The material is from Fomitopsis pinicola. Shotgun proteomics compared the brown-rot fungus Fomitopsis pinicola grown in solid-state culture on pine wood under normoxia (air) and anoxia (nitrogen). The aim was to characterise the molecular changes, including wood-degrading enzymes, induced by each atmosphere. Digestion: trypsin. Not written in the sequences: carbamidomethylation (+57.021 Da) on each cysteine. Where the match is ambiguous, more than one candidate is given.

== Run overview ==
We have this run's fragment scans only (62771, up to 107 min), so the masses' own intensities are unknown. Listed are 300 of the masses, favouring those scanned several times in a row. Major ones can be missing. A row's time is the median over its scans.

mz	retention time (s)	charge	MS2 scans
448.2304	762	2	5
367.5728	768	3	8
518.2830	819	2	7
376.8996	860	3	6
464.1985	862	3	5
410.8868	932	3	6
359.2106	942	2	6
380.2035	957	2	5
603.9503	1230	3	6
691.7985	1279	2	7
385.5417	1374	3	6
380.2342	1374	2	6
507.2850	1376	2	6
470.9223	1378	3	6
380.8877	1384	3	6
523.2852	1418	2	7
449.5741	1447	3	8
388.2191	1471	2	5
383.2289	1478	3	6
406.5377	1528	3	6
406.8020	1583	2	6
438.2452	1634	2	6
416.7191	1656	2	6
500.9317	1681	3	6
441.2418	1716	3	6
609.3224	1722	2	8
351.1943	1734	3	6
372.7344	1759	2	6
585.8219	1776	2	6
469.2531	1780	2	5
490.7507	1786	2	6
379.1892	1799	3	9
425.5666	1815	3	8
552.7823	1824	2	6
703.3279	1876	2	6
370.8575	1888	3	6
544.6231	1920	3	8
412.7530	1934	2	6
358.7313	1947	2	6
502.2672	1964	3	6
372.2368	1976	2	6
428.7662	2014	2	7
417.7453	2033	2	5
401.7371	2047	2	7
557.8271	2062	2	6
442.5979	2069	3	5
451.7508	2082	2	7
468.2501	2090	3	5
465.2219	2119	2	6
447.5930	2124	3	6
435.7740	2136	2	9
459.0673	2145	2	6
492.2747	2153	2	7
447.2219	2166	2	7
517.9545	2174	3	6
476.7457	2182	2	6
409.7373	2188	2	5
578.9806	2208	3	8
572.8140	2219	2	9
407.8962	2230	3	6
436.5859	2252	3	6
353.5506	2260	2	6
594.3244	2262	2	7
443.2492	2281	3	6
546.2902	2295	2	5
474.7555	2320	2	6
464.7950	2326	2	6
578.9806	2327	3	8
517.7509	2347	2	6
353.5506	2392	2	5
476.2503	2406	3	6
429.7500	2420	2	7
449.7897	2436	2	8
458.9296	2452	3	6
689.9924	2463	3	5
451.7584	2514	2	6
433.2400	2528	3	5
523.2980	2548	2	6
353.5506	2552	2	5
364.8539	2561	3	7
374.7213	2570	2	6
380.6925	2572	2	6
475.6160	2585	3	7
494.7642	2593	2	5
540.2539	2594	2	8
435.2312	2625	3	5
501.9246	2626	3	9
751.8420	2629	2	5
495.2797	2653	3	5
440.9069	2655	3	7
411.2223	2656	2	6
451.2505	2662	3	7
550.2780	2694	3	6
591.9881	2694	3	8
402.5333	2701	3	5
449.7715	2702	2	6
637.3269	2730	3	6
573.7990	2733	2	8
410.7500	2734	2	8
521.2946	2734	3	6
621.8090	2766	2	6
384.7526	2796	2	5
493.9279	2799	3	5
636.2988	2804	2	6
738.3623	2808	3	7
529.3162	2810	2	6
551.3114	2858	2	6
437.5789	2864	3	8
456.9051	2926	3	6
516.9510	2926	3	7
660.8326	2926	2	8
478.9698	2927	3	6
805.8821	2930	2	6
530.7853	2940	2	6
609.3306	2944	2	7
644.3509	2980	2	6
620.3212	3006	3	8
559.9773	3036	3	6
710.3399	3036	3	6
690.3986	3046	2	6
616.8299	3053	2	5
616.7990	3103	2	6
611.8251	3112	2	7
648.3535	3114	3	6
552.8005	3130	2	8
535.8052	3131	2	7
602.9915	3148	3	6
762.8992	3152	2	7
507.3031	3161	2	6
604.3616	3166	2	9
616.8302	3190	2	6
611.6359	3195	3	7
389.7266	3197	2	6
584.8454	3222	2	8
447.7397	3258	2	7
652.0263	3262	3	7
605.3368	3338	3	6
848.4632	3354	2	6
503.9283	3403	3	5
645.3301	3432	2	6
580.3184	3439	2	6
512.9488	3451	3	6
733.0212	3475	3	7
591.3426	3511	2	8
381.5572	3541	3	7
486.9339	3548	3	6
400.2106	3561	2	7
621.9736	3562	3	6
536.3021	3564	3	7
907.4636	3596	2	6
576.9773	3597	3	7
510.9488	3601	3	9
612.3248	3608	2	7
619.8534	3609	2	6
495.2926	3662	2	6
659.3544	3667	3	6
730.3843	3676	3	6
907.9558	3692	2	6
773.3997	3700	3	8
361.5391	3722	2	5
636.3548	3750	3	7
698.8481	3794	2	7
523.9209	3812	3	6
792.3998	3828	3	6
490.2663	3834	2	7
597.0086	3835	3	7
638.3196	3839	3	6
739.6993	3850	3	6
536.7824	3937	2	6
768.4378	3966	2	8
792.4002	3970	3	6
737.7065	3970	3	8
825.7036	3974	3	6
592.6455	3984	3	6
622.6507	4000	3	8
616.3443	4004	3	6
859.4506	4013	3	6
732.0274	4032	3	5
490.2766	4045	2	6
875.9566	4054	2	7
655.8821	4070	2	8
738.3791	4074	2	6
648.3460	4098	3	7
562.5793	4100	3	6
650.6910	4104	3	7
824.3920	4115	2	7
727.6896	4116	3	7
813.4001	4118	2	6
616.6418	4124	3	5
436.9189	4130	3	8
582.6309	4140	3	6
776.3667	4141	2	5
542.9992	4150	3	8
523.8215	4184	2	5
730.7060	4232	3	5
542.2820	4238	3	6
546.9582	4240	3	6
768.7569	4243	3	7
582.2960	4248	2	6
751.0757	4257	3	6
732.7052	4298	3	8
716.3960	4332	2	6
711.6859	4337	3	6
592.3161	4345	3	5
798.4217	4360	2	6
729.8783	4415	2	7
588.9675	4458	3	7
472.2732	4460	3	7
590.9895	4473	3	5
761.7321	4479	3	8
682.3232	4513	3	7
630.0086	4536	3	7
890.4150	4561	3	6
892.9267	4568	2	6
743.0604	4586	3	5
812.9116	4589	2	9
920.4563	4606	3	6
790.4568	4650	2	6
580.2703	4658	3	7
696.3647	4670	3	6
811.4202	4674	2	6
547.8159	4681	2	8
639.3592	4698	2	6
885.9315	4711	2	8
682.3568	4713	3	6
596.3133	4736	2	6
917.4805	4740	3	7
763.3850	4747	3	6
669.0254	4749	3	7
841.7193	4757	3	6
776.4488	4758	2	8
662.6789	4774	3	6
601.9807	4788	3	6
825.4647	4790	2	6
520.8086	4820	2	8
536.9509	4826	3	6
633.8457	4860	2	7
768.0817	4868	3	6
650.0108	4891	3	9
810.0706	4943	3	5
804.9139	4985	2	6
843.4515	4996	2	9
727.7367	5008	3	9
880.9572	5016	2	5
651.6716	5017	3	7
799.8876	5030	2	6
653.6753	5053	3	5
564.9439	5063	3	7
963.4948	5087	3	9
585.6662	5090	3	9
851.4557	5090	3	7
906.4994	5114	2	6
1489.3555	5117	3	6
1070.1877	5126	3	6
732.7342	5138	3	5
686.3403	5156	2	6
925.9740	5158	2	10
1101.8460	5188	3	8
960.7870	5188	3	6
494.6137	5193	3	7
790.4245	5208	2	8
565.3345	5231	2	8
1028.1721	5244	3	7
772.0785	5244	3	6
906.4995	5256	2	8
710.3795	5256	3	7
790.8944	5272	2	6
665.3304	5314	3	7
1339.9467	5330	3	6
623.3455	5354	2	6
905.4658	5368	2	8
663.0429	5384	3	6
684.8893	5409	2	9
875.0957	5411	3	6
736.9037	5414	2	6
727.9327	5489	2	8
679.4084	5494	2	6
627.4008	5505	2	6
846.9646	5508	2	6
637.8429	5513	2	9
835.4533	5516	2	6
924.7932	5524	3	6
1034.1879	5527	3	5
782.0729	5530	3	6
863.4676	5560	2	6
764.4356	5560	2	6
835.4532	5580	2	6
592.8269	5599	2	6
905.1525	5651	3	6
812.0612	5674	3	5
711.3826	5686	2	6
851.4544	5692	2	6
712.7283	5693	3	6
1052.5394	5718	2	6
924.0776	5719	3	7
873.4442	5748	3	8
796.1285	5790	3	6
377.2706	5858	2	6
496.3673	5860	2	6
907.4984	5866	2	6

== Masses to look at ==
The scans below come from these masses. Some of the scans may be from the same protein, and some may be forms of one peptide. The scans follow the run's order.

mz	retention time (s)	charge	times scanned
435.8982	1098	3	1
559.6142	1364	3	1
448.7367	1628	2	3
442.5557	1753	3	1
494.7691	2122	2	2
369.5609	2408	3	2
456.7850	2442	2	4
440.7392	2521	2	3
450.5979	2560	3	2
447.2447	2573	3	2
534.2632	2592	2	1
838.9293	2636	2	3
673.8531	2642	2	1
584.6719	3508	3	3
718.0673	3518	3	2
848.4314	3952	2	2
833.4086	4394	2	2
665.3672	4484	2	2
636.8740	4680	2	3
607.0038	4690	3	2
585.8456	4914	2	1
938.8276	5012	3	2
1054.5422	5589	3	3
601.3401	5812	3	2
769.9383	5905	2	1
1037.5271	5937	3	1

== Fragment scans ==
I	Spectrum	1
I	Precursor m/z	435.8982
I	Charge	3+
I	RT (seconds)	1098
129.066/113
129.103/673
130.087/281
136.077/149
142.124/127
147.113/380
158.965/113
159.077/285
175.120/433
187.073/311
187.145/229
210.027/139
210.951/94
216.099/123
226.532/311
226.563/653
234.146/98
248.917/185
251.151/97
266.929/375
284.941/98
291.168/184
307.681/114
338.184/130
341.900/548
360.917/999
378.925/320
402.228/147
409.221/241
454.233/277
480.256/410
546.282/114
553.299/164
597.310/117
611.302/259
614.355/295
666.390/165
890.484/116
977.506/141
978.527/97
Ion assignments: 147.113 -> y1 +K, 234.146 -> y2 +S, 291.168 -> y3 +G, 454.233 -> y4 +Y, 553.299 -> y5 +V, 666.390 -> y6 +L, 402.228 -> y7^2+ +H, 890.484 -> y8 +S, 977.506 -> y9 +S, 546.282 -> y10^2+ +N, 129.103 -> y1-H2O, 130.087 -> y1-NH3, 480.256 -> y9-H2O^2+, 187.145 -> a2, 338.184 -> internal-SHL, 136.077 -> immonium Y
Plausible peptides: {"ITNSSHLVYGSK": 0.99}

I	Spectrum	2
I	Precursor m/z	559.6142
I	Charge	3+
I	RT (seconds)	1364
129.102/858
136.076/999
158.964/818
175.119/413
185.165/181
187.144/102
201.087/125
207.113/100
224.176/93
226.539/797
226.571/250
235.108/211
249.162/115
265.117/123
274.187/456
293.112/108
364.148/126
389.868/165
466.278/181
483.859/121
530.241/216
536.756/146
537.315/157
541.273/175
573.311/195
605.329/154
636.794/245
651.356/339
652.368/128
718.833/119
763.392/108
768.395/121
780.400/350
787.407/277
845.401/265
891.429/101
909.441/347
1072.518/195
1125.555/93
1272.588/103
Ion assignments: 175.119 -> y1 +R, 466.278 -> y3 +YK, 537.315 -> y4 +A, 651.356 -> y5 +N, 780.400 -> y6 +E, 909.441 -> y7 +E, 536.756 -> y8^2+ +Y, 1272.588 -> y10 +AE, 636.794 -> y10^2+, 605.329 -> b5, 768.395 -> b6 +Y, 891.429 -> y7-H2O, 224.176 -> b2-H2O, 364.148 -> internal-YAE, 136.076 -> immonium Y
Plausible peptides: {"KLYAEYEENAYKR": 0.99}

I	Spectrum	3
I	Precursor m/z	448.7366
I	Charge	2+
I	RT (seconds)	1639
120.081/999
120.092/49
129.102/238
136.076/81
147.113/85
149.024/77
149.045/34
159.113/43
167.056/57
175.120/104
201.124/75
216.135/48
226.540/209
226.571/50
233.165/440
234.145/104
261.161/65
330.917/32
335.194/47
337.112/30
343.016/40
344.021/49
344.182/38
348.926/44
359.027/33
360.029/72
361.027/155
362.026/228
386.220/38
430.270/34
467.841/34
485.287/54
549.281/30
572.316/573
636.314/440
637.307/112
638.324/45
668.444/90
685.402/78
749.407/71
Ion assignments: 175.120 -> y1 +R, 549.281 -> y4 +VM[Oxidation]Q, 636.314 -> y5 +S, 749.407 -> y6 +L, 261.161 -> b2 +FL, 485.287 -> y4-CH4SO, 572.316 -> y5-CH4SO, 685.402 -> y6-CH4SO, 233.165 -> a2, 201.124 -> internal-LS, 120.081 -> immonium F
Plausible peptides: {"FLSVM[Oxidation]QR": 0.90, "FLM[Oxidation]SNLR": 0.05}

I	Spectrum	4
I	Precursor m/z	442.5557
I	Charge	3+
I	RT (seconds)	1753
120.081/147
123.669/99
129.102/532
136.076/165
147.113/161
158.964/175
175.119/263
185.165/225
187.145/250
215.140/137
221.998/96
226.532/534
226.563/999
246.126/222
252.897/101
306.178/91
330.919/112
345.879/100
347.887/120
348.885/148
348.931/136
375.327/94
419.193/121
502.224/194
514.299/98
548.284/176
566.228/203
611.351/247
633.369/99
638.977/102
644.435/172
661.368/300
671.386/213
Ion assignments: 175.119 -> y1 +R, 419.193 -> y3 +ED, 566.228 -> y4 +M[Oxidation], 548.284 -> b4, 661.368 -> b5 +L, 502.224 -> y4-CH4SO, 633.369 -> a5, 136.076 -> immonium Y
Plausible peptides: {"IRDYLVM[Oxidation]EDR": 0.99}

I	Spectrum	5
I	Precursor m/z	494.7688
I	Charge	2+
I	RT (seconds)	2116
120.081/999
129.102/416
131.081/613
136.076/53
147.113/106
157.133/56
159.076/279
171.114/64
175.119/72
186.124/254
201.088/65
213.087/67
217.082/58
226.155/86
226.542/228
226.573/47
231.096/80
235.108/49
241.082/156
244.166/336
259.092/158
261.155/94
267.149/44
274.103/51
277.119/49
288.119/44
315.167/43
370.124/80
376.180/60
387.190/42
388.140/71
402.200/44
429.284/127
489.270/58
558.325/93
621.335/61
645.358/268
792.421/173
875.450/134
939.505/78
Ion assignments: 147.113 -> y1 +K, 261.155 -> y2 +N, 376.180 -> y3 +D, 489.270 -> y4 +I, 875.450 -> y8, 171.114 -> b2 +IG, 387.190 -> b4 +TD, 129.102 -> y1-H2O, 244.166 -> a3
Plausible peptides: {"IGTDIIDNK": 0.99}
Likely interfering peptide: SAEEEFFSEGKPK/3 at m/z 495.57, with 159.076 -> b2, 288.119 -> b3, 429.284 -> y4, 558.325 -> y5, 645.358 -> y6

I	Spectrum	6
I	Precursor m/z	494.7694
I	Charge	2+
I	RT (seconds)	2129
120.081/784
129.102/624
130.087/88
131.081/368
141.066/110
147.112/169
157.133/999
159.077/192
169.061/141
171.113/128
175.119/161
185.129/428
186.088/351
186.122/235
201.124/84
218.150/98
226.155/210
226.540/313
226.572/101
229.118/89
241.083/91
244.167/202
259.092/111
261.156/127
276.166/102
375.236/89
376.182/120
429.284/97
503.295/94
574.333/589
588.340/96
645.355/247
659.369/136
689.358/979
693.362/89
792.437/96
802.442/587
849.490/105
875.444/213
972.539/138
The same precursor as scan 5 and at about the same time. Recurring here: that scan's b2, y1, y2, y3 and y8.
Ion assignments: 147.112 -> y1 +K, 261.156 -> y2 +N, 376.182 -> y3 +D, 875.444 -> y8, 171.113 -> b2 +IG, 129.102 -> y1-H2O, 130.087 -> y1-NH3, 244.167 -> a3
Plausible peptides: {"IGTDIIDNK": 0.90}
Likely interfering peptide: ALIDAQVTR/2 at m/z 493.79, with 175.119 -> y1, 185.129 -> b2, 276.166 -> y2, 375.236 -> y3, 503.295 -> y4, 574.333 -> y5, 689.358 -> y6, 802.442 -> y7

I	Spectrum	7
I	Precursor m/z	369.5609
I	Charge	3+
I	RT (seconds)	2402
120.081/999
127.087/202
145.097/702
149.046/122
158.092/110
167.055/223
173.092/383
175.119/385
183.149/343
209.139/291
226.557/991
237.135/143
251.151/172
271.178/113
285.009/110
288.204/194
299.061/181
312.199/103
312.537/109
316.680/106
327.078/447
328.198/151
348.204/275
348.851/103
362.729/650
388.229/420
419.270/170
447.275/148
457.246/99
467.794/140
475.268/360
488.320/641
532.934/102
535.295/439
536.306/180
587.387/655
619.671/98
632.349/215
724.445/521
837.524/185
Ion assignments: 175.119 -> y1 +R, 288.204 -> y2 +L, 488.320 -> y4 +SI, 587.387 -> y5 +V, 724.445 -> y6 +H, 362.729 -> y6^2+, 837.524 -> y7 +L, 419.270 -> y7^2+, 467.794 -> y8^2+ +P, 312.199 -> y8^3+, 173.092 -> b2 +AT, 158.092 -> y1-NH3, 271.178 -> y2-NH3, 145.097 -> a2, 209.139 -> internal-HV-CO, 237.135 -> internal-HV, 251.151 -> internal-LH, 348.204 -> internal-PLH, 447.275 -> internal-PLHV, 312.537 -> y8^3+ M+1
Plausible peptides: {"ATPLHVSILR": 0.99}
Likely interfering peptide: KAGAFPFNVR/3 at m/z 369.54, with 328.198 -> b4, 388.229 -> y3, 475.268 -> b5, 632.349 -> y5

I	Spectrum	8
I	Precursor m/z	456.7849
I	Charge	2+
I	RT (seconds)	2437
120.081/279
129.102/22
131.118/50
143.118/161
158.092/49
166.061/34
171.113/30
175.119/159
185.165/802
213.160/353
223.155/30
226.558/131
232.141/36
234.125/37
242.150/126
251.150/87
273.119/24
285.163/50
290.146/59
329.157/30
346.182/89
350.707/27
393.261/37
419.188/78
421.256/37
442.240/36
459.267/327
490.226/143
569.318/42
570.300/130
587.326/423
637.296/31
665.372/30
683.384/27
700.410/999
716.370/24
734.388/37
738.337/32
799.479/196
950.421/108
Ion assignments: 175.119 -> y1 +R, 232.141 -> y2 +G, 346.182 -> y3 +N, 459.267 -> y4 +L, 587.326 -> y5 +Q, 700.410 -> y6 +I, 350.707 -> y6^2+, 799.479 -> y7 +V, 213.160 -> b2 +IV, 158.092 -> y1-NH3, 329.157 -> y3-NH3, 442.240 -> y4-NH3, 570.300 -> y5-NH3, 683.384 -> y6-NH3, 185.165 -> a2, 242.150 -> internal-IQ
Plausible peptides: {"IVIQLNGR": 0.99}
Likely interfering peptide: GLLHPDTFAEDR/3 at m/z 457.56, with 171.113 -> b2, 290.146 -> y2, 419.188 -> y3, 421.256 -> b4, 490.226 -> y4, 637.296 -> y5, 734.388 -> b7, 738.337 -> y6, 950.421 -> y8

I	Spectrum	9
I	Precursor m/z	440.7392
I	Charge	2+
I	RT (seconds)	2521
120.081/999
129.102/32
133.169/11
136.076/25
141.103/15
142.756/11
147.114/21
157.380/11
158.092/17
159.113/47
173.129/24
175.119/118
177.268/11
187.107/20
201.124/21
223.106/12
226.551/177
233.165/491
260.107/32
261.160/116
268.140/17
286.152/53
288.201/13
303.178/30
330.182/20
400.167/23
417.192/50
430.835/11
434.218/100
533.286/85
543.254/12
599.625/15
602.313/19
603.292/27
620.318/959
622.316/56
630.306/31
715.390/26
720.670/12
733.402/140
Against scan 3, the neutral mass is about 15.99 Da lighter. The peaks in common include scan 3's b2 and y1. Shifted by that mass: scan 3's y4 to 533.286, y5 to 620.318, y6 to 733.402.
Ion assignments: 175.119 -> y1 +R, 303.178 -> y2 +Q, 434.218 -> y3 +M, 533.286 -> y4 +V, 620.318 -> y5 +S, 733.402 -> y6 +L, 261.160 -> b2 +FL, 158.092 -> y1-NH3, 286.152 -> y2-NH3, 417.192 -> y3-NH3, 602.313 -> y5-H2O, 603.292 -> y5-NH3, 715.390 -> y6-H2O, 330.182 -> b3-H2O, 233.165 -> a2, 159.113 -> internal-SV-CO, 173.129 -> internal-LS-CO, 187.107 -> internal-SV, 201.124 -> internal-LS, 260.107 -> internal-MQ, 120.081 -> immonium F
Plausible peptides: {"FLSVMQR": 0.99}

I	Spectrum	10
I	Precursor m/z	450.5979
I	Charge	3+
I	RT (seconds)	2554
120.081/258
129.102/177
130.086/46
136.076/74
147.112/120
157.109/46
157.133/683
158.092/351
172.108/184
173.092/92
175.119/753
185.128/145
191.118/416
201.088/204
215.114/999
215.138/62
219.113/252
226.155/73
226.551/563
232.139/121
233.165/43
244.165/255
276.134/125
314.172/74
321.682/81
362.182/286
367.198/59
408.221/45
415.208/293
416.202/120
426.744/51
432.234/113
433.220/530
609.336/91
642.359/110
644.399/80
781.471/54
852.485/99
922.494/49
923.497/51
Ion assignments: 147.112 -> y1 +K, 244.165 -> y2 +P, 781.471 -> y7, 852.485 -> y8 +A, 426.744 -> y8^2+, 185.128 -> b2 +AI, 129.102 -> y1-H2O, 130.086 -> y1-NH3, 226.155 -> y2-H2O, 367.198 -> b4-H2O, 157.133 -> a2
Plausible peptides: {"AIAEIATHSVLPK": 0.90}

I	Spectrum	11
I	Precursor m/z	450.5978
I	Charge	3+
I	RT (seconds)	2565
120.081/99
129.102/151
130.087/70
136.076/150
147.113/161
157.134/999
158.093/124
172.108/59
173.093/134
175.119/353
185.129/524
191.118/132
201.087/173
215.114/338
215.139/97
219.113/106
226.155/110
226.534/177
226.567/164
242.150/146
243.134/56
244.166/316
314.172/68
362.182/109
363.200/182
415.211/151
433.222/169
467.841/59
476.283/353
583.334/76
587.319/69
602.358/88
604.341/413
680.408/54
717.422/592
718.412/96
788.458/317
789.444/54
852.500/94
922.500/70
Same precursor as scan 10 and at about the same time. The peaks in common include scan 10's b2, y1, y2 and y8.
Ion assignments: 147.113 -> y1 +K, 244.166 -> y2 +P, 680.408 -> y6, 852.500 -> y8 +AT, 583.334 -> y11^2+ +AEI, 185.129 -> b2 +AI, 129.102 -> y1-H2O, 130.087 -> y1-NH3, 226.155 -> y2-H2O, 157.134 -> a2, 314.172 -> internal-IAE
Plausible peptides: {"AIAEIATHSVLPK": 0.90}

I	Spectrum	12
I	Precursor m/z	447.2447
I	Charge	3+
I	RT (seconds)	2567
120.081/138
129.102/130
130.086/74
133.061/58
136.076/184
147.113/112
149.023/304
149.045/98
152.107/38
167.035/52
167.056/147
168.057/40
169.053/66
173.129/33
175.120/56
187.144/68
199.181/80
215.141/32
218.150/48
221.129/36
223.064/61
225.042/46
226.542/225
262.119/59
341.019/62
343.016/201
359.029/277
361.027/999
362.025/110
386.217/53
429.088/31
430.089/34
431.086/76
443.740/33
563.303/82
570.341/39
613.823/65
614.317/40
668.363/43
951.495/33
Ion assignments: 147.113 -> y1 +K, 218.150 -> y2 +A, 563.303 -> y9^2+, 613.823 -> y10^2+ +T, 215.141 -> b2 +LT, 129.102 -> y1-H2O, 130.086 -> y1-NH3, 187.144 -> a2, 120.081 -> immonium F, 136.076 -> immonium Y
Plausible peptides: {"LTFLRPACYAK": 0.90}

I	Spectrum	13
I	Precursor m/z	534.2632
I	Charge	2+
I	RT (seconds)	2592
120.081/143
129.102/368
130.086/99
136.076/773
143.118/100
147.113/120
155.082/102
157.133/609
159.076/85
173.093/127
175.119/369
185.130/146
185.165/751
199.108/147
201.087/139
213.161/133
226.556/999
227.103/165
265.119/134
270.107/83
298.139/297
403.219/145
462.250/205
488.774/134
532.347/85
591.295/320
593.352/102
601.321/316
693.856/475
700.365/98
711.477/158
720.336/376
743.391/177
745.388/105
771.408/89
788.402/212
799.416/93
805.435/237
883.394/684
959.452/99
Ion assignments: 175.119 -> y1 +R, 462.250 -> y4 +MGV, 591.295 -> y5 +E, 720.336 -> y6 +E, 883.394 -> y7 +Y, 185.130 -> b2 +AL, 157.133 -> a2, 136.076 -> immonium Y
Plausible peptides: {"ALYEEMGVR": 0.99}

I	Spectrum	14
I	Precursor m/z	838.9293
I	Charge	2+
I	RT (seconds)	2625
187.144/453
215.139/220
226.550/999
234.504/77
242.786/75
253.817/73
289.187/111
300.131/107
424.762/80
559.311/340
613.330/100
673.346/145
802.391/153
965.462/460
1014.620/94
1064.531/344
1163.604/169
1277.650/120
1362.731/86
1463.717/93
Ion assignments: 559.311 -> y5, 673.346 -> y6 +N, 802.391 -> y7 +E, 965.462 -> y8 +Y, 1064.531 -> y9 +V, 1163.604 -> y10 +V, 1277.650 -> y11 +N, 215.139 -> b2 +TL, 613.330 -> b6, 187.144 -> a2, 300.131 -> internal-GQN
Plausible peptides: {"TLGQNVVYENPSVEK": 0.99}

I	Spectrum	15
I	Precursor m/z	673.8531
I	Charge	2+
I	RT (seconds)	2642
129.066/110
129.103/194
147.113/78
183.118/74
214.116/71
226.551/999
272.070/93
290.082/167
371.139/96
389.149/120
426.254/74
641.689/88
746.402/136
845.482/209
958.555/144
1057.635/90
Ion assignments: 147.113 -> y1 +K, 746.402 -> y7, 845.482 -> y8 +V, 958.555 -> y9 +I, 1057.635 -> y10 +V, 290.082 -> b2 +EC, 389.149 -> b3 +V, 129.103 -> y1-H2O, 272.070 -> b2-H2O, 371.139 -> b3-H2O
Plausible peptides: {"ECVIVVNDATVK": 0.90}

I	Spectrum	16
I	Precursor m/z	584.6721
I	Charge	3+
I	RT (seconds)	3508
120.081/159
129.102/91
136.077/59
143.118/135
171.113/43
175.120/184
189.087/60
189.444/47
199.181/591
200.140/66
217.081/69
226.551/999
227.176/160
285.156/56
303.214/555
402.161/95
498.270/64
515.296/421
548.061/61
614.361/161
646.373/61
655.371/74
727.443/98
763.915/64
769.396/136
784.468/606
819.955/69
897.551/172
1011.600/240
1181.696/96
Ion assignments: 175.120 -> y1 +R, 303.214 -> y2 +K, 515.296 -> y4 +PD, 614.361 -> y5 +V, 727.443 -> y6 +I, 784.468 -> y7 +G, 897.551 -> y8 +I, 1011.600 -> y9 +N, 1181.696 -> y11 +GI, 655.371 -> y12^2+ +Q, 819.955 -> y15^2+ +LSE, 227.176 -> b2 +IL, 498.270 -> y4-NH3, 646.373 -> y12-H2O^2+, 199.181 -> a2, 143.118 -> internal-GI-CO, 171.113 -> internal-GI, 189.087 -> internal-SE-CO, 217.081 -> internal-SE, 285.156 -> internal-GIN, 402.161 -> internal-SEQG
Plausible peptides: {"ILSEQGINIGIVPDKR": 0.99}

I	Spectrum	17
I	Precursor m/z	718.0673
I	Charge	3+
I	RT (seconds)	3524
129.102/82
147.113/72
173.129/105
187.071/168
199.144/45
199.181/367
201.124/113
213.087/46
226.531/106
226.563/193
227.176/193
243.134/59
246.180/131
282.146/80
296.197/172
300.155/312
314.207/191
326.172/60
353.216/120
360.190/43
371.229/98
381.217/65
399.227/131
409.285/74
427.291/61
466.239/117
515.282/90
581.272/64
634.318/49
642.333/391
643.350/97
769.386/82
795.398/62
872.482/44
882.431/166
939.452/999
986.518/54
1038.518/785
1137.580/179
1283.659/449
Ion assignments: 147.113 -> y1 +K, 246.180 -> y2 +V, 515.282 -> y5 +PGD, 872.482 -> y9, 986.518 -> y10 +N, 1283.659 -> y13 +PAE, 642.333 -> y13^2+, 227.176 -> b2 +II, 314.207 -> b3 +S, 427.291 -> b4 +L, 129.102 -> y1-H2O, 296.197 -> b3-H2O, 409.285 -> b4-H2O, 199.181 -> a2
Plausible peptides: {"IISLIETVPAENSAAKPGDVK": 0.90}

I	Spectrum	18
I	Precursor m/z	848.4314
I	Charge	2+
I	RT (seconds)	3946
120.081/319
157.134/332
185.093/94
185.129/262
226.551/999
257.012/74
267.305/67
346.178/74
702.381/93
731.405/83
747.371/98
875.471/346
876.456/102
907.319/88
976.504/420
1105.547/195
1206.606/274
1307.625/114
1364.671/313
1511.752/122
Ion assignments: 731.405 -> y6, 875.471 -> y8 +GS, 976.504 -> y9 +T, 1105.547 -> y10 +E, 1206.606 -> y11 +T, 1307.625 -> y12 +T, 1364.671 -> y13 +G, 1511.752 -> y14 +F, 185.129 -> b2 +AI, 747.371 -> y14-H2O^2+, 157.134 -> a2, 120.081 -> immonium F
Plausible peptides: {"AIFGTTETGSLLNSER": 0.99}

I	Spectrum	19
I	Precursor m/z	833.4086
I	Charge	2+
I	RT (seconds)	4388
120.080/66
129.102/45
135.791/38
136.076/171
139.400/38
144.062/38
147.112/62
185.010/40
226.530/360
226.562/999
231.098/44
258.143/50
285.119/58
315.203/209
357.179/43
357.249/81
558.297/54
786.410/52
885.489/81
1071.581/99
Ion assignments: 147.112 -> y1 +K, 315.203 -> y3 +PA, 558.297 -> y5 +GW, 786.410 -> y7 +LD, 885.489 -> y8 +V, 1071.581 -> y10 +SV, 129.102 -> y1-H2O, 285.119 -> b4-H2O, 136.076 -> immonium Y
Plausible peptides: {"GSGTYESVVLDGWPAK": 0.90}

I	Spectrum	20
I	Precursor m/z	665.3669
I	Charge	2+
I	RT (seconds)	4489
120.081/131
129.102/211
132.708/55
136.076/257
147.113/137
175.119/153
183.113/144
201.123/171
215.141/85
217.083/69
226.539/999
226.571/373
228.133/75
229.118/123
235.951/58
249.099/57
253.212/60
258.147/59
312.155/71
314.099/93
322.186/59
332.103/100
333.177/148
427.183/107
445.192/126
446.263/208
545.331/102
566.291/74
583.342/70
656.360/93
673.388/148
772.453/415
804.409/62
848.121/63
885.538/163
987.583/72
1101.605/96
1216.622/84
Ion assignments: 147.113 -> y1 +K, 333.177 -> y3 +GE, 446.263 -> y4 +L, 545.331 -> y5 +V, 673.388 -> y6 +Q, 772.453 -> y7 +V, 885.538 -> y8 +L, 1101.605 -> y10 +DT, 1216.622 -> y11 +D, 229.118 -> b2 +LD, 445.192 -> b4 +DT, 129.102 -> y1-H2O, 258.147 -> y2-H2O, 427.183 -> b4-H2O, 201.123 -> a2, 656.360 -> p-H2O^2+
Plausible peptides: {"LDDTLVQVLGEK": 0.99}

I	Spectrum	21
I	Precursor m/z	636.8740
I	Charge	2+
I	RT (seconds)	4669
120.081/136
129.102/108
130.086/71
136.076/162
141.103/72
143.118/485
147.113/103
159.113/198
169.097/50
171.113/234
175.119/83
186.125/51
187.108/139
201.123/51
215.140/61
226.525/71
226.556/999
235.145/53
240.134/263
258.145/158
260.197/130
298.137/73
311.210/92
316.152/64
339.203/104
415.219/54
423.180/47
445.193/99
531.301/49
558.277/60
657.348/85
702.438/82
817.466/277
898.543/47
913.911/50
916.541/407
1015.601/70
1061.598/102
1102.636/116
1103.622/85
Ion assignments: 147.113 -> y1 +K, 260.197 -> y2 +L, 702.438 -> y6, 817.466 -> y7 +D, 916.541 -> y8 +V, 1015.601 -> y9 +V, 1102.636 -> y10 +S, 171.113 -> b2 +GL, 258.145 -> b3 +S, 129.102 -> y1-H2O, 130.086 -> y1-NH3, 240.134 -> b3-H2O, 339.203 -> b4-H2O, 143.118 -> a2, 159.113 -> internal-SV-CO, 169.097 -> internal-SV-H2O, 187.108 -> internal-SV, 201.123 -> internal-LS, 316.152 -> internal-VDT, 415.219 -> internal-VVDT, 445.193 -> internal-DTVE
Plausible peptides: {"GLSVVDTVEILK": 0.99}

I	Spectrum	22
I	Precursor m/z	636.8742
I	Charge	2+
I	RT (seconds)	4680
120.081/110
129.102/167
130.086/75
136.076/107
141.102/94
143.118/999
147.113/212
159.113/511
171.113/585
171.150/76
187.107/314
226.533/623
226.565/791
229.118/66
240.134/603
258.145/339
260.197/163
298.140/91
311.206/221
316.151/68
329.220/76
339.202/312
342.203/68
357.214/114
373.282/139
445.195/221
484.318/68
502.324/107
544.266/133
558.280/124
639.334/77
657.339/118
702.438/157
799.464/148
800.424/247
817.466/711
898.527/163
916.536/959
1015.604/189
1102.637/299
Same precursor as scan 21 and at about the same time. The peaks in common include that scan's b3, y1, y2, y6, y7, y8, y9 and y10.
Ion assignments: 147.113 -> y1 +K, 260.197 -> y2 +L, 373.282 -> y3 +I, 502.324 -> y4 +E, 702.438 -> y6 +TV, 817.466 -> y7 +D, 916.536 -> y8 +V, 1015.604 -> y9 +V, 1102.637 -> y10 +S, 171.113 -> b2 +GL, 258.145 -> b3 +S, 357.214 -> b4 +V, 129.102 -> y1-H2O, 130.086 -> y1-NH3, 484.318 -> y4-H2O, 799.464 -> y7-H2O, 898.527 -> y8-H2O, 240.134 -> b3-H2O, 339.202 -> b4-H2O, 143.118 -> a2, 329.220 -> a4, 159.113 -> internal-SV-CO, 187.107 -> internal-SV, 229.118 -> internal-VE, 298.140 -> internal-VDT-H2O, 316.151 -> internal-VDT, 342.203 -> internal-VEI, 445.195 -> internal-DTVE
Plausible peptides: {"GLSVVDTVEILK": 0.99}

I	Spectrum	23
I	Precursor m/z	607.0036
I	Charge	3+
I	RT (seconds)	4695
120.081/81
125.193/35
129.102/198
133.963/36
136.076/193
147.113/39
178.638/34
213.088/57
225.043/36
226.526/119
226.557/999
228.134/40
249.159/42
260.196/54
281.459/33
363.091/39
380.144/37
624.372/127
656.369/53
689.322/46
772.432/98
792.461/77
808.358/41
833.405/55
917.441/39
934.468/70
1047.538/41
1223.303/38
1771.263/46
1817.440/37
Ion assignments: 147.113 -> y1 +K, 833.405 -> b7, 934.468 -> b8 +T, 1047.538 -> b9 +L, 772.432 -> b14^2+, 129.102 -> y1-H2O, 656.369 -> y6-NH3, 917.441 -> b8-NH3, 249.159 -> a2, 136.076 -> immonium Y
Plausible peptides: {"YIGRLDDTLVQVLGEK": 0.90}

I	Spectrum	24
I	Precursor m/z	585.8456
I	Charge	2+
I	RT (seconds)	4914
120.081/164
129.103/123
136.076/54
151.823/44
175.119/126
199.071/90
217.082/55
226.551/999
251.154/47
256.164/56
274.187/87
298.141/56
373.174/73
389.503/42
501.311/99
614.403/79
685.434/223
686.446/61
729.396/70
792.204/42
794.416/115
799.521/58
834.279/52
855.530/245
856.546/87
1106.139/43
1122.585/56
Ion assignments: 175.119 -> y1 +R, 501.311 -> y5, 614.403 -> y6 +L, 685.434 -> y7 +A, 855.530 -> y9 +GL, 217.082 -> b2 +DT, 373.174 -> b4 +VG, 199.071 -> b2-H2O, 298.141 -> b3-H2O, 256.164 -> internal-ALA
Plausible peptides: {"DTVGLALALAAR": 0.99}

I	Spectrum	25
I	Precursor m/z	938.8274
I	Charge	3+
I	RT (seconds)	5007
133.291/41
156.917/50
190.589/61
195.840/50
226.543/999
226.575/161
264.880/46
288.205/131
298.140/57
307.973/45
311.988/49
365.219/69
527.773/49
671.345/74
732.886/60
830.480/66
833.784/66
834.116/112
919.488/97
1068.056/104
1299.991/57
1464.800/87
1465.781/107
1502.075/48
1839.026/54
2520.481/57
Ion assignments: 288.205 -> y2 +LR, 830.480 -> y8, 1464.800 -> y14, 732.886 -> y14^2+, 919.488 -> y17^2+ +PLY, 1068.056 -> y20^2+ +PEA, 833.784 -> y24^3+, 298.140 -> b3-H2O, 365.219 -> internal-PPAV, 671.345 -> internal-PEAPLY, 834.116 -> y24^3+ M+1
Plausible peptides: {"EVSPPAVPEAPLYPASELHGIVGTDLR": 0.60, "other": 0.40}

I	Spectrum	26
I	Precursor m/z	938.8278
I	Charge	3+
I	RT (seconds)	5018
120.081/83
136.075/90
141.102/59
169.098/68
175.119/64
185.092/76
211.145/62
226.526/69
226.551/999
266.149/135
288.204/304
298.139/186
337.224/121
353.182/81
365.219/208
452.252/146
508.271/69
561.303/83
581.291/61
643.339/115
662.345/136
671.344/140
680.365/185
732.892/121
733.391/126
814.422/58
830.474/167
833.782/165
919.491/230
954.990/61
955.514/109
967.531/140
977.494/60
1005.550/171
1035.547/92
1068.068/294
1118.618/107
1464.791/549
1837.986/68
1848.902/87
Ion assignments: 175.119 -> y1 +R, 288.204 -> y2 +L, 561.303 -> y5 +GTD, 830.474 -> y8 +GIV, 967.531 -> y9 +H, 1464.791 -> y14, 732.892 -> y14^2+, 814.422 -> y15^2+ +Y, 1837.986 -> y17 +PL, 919.491 -> y17^2+, 1068.068 -> y20^2+ +PEA, 833.782 -> y24^3+, 581.291 -> b6, 680.365 -> b7 +V, 977.494 -> b10 +PEA, 643.339 -> y6-NH3, 298.139 -> b3-H2O, 662.345 -> b7-H2O, 141.102 -> internal-PA-CO, 169.098 -> internal-PA, 185.092 -> internal-SP, 211.145 -> internal-PL, 266.149 -> internal-PPA, 353.182 -> internal-SPPA, 365.219 -> internal-PPAV, 671.344 -> internal-PEAPLY, 136.075 -> immonium Y, 733.391 -> y14^2+ M+1
Plausible peptides: {"EVSPPAVPEAPLYPASELHGIVGTDLR": 0.90}

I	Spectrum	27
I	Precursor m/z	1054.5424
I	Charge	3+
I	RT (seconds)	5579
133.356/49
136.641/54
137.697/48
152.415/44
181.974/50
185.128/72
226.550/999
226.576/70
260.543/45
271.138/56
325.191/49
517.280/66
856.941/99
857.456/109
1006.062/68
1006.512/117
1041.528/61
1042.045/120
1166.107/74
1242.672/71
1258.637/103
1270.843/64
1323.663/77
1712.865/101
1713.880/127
Ion assignments: 1712.865 -> y16, 856.941 -> y16^2+, 1041.528 -> y21^2+, 1258.637 -> y25^2+, 185.128 -> b2 +AL, 517.280 -> b5 +ANF, 1166.107 -> b23^2+, 271.138 -> internal-GVN, 1713.880 -> y16 M+1
Plausible peptides: {"ALANFESVTFAGAAVPDDLGDRLTEAGVNIK": 0.60, "other": 0.40}

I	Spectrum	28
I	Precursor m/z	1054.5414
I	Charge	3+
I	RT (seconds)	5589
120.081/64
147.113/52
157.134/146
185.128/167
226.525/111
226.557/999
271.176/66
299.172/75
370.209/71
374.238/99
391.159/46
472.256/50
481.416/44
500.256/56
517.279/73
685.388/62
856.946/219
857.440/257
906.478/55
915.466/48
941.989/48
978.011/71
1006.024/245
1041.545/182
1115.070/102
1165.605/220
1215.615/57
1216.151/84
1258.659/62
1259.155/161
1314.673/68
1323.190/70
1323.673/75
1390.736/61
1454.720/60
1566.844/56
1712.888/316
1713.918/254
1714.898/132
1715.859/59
Ion assignments: 147.113 -> y1 +K, 374.238 -> y3 +NI, 1712.888 -> y16, 856.946 -> y16^2+, 906.478 -> y17^2+ +V, 941.989 -> y18^2+ +A, 1006.024 -> y20^2+ +GA, 1041.545 -> y21^2+ +A, 1115.070 -> y22^2+ +F, 1165.605 -> y23^2+ +T, 1258.659 -> y25^2+ +SV, 1323.190 -> y26^2+ +E, 185.128 -> b2 +AL, 370.209 -> b4 +AN, 517.279 -> b5 +F, 1314.673 -> y26-NH3^2+, 500.256 -> b5-NH3, 915.466 -> b9-H2O, 157.134 -> a2, 299.172 -> internal-LAN, 391.159 -> internal-NFE, 120.081 -> immonium F, 857.440 -> y16^2+ M+1, 1259.155 -> y25^2+ M+1
Plausible peptides: {"ALANFESVTFAGAAVPDDLGDRLTEAGVNIK": 0.90}

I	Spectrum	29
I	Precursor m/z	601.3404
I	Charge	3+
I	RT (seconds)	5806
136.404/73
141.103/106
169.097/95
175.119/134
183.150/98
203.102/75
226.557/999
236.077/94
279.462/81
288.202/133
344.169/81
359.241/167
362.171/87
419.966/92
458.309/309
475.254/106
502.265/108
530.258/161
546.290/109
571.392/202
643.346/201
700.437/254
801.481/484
Ion assignments: 175.119 -> y1 +R, 288.202 -> y2 +I, 359.241 -> y3 +A, 458.309 -> y4 +V, 571.392 -> y5 +L, 700.437 -> y6 +E, 801.481 -> y7 +T, 169.097 -> b2 +PA, 530.258 -> b5 +PTY, 643.346 -> b6 +I, 141.103 -> a2, 502.265 -> a5, 362.171 -> internal-PTY, 475.254 -> internal-PTYI, 546.290 -> internal-PTYIA
Plausible peptides: {"PAPTYIASSLTELVAIR": 0.99}

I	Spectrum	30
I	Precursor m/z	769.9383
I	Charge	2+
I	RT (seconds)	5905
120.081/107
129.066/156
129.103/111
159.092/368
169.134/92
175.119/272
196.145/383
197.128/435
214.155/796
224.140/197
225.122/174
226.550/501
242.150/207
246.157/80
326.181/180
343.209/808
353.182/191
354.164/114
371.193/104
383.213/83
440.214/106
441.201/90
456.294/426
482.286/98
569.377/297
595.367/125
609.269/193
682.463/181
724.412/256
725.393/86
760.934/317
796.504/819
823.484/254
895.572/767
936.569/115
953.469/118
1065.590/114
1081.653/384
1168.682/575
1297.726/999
Ion assignments: 175.119 -> y1 +R, 246.157 -> y2 +A, 343.209 -> y3 +P, 456.294 -> y4 +L, 569.377 -> y5 +L, 682.463 -> y6 +L, 796.504 -> y7 +N, 895.572 -> y8 +V, 1081.653 -> y9 +W, 1168.682 -> y10 +S, 1297.726 -> y11 +E, 242.150 -> b2 +QI, 371.193 -> b3 +E, 326.181 -> y3-NH3, 224.140 -> b2-H2O, 225.122 -> b2-NH3, 353.182 -> b3-H2O, 354.164 -> b3-NH3, 440.214 -> b4-H2O, 441.201 -> b4-NH3, 953.469 -> b8-NH3, 214.155 -> a2, 760.934 -> p-H2O^2+, 159.092 -> immonium W
Plausible peptides: {"QIESWVNLLLPAR": 0.99}

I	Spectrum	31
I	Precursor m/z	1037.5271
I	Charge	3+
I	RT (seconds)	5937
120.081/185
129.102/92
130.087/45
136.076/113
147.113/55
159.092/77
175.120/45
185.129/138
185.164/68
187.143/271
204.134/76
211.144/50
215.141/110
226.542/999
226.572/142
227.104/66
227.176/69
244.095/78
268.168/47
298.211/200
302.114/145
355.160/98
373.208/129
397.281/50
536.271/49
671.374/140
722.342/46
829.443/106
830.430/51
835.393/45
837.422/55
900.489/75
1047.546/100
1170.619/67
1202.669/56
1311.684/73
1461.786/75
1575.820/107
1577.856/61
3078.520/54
Ion assignments: 147.113 -> y1 +K, 204.134 -> y2 +G, 671.374 -> y6, 829.443 -> y8 +GT, 1047.546 -> y10 +FA, 185.129 -> b2 +AI, 298.211 -> b3 +L, 397.281 -> b4 +V, 129.102 -> y1-H2O, 130.087 -> y1-NH3, 268.168 -> internal-PLG, 355.160 -> internal-PEQ, 120.081 -> immonium F, 136.076 -> immonium Y
Plausible peptides: {"AILVPLGEYFQVQDDFLDFAGTPEQIGK": 0.90}

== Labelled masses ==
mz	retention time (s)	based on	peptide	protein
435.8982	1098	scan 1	ITNSSHLVYGSK	Carrier domain-containing protein (S8E041)
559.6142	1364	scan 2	KLYAEYEENAYKR	(2E,6E)-farnesyl diphosphate synthase (S8FWU0)
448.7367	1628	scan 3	FLSVM[Oxidation]QR	Ribosomal protein S8 (S8DXF1)
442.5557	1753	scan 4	IRDYLVM[Oxidation]EDR	Carrier domain-containing protein (S8E041)
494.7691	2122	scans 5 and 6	IGTDIIDNK	(2E,6E)-farnesyl diphosphate synthase (S8FWU0)
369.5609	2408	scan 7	ATPLHVSILR	Carrier domain-containing protein (S8E041)
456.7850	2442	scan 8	IVIQLNGR	Ribosomal protein S8 (S8DXF1)
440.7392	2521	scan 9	FLSVMQR	Ribosomal protein S8 (S8DXF1)
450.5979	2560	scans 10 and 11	AIAEIATHSVLPK	Carrier domain-containing protein (S8E041)
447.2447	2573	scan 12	LTFLRPACYAK	Carrier domain-containing protein (S8E041)
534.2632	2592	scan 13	ALYEEMGVR	(2E,6E)-farnesyl diphosphate synthase (S8FWU0)
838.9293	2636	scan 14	TLGQNVVYENPSVEK	Carrier domain-containing protein (S8E041)
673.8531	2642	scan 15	ECVIVVNDATVK	methylcrotonoyl-CoA carboxylase (S8ECY5)
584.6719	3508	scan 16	ILSEQGINIGIVPDKR	Carrier domain-containing protein (S8E041)
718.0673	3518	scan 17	IISLIETVPAENSAAKPGDVK	(2E,6E)-farnesyl diphosphate synthase (S8FWU0)
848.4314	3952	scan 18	AIFGTTETGSLLNSER	Carrier domain-containing protein (S8E041)
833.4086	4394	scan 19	GSGTYESVVLDGWPAK	Carrier domain-containing protein (S8E041)
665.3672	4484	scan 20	LDDTLVQVLGEK	Carrier domain-containing protein (S8E041)
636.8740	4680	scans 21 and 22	GLSVVDTVEILK	(2E,6E)-farnesyl diphosphate synthase (S8FWU0)
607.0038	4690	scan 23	YIGRLDDTLVQVLGEK	Carrier domain-containing protein (S8E041)
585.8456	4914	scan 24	DTVGLALALAAR	methylcrotonoyl-CoA carboxylase (S8ECY5)
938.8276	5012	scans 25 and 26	EVSPPAVPEAPLYPASELHGIVGTDLR	methylcrotonoyl-CoA carboxylase (S8ECY5)
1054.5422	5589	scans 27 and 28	ALANFESVTFAGAAVPDDLGDRLTEAGVNIK	Carrier domain-containing protein (S8E041)
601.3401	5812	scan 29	PAPTYIASSLTELVAIR	Carrier domain-containing protein (S8E041)
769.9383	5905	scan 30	QIESWVNLLLPAR	Ribosomal protein S8 (S8DXF1)
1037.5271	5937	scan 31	AILVPLGEYFQVQDDFLDFAGTPEQIGK	(2E,6E)-farnesyl diphosphate synthase (S8FWU0)

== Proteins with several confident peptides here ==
- Scans 1, 4, 7, 10, 11, 12, 14, 16, 18, 19, 20, 23, 28 and 29: 13 peptides of Carrier domain-containing protein (FOMPIDRAFT_142780, S8E041, Fomitopsis schrenkii). These scans cover residues 2-18, 120-131, 142-157, 294-340, 357-382, 410-425, 516-526, 607-621, 855-864 and 914-926 of its 1040 residues. Scan 27 may belong here too.
- Scans 2, 5, 6, 13, 17, 21, 22 and 31: 6 peptides of (2E,6E)-farnesyl diphosphate synthase (FOMPIDRAFT_1015216, S8FWU0, Fomitopsis schrenkii). These scans cover residues 58-69, 233-269 and 306-348 of its 366 residues.
- Scans 3, 8, 9 and 30: 3 peptides of Ribosomal protein S8 (FOMPIDRAFT_1025602, S8DXF1, Fomitopsis schrenkii). These scans cover residues 37-43, 61-68 and 85-97 of its 130 residues.
- Scans 15, 24 and 26: 3 peptides of methylcrotonoyl-CoA carboxylase (FOMPIDRAFT_1117366, S8ECY5, Fomitopsis schrenkii). These scans cover residues 132-143, 303-329 and 528-539 of its 566 residues. Scan 25 may belong here too.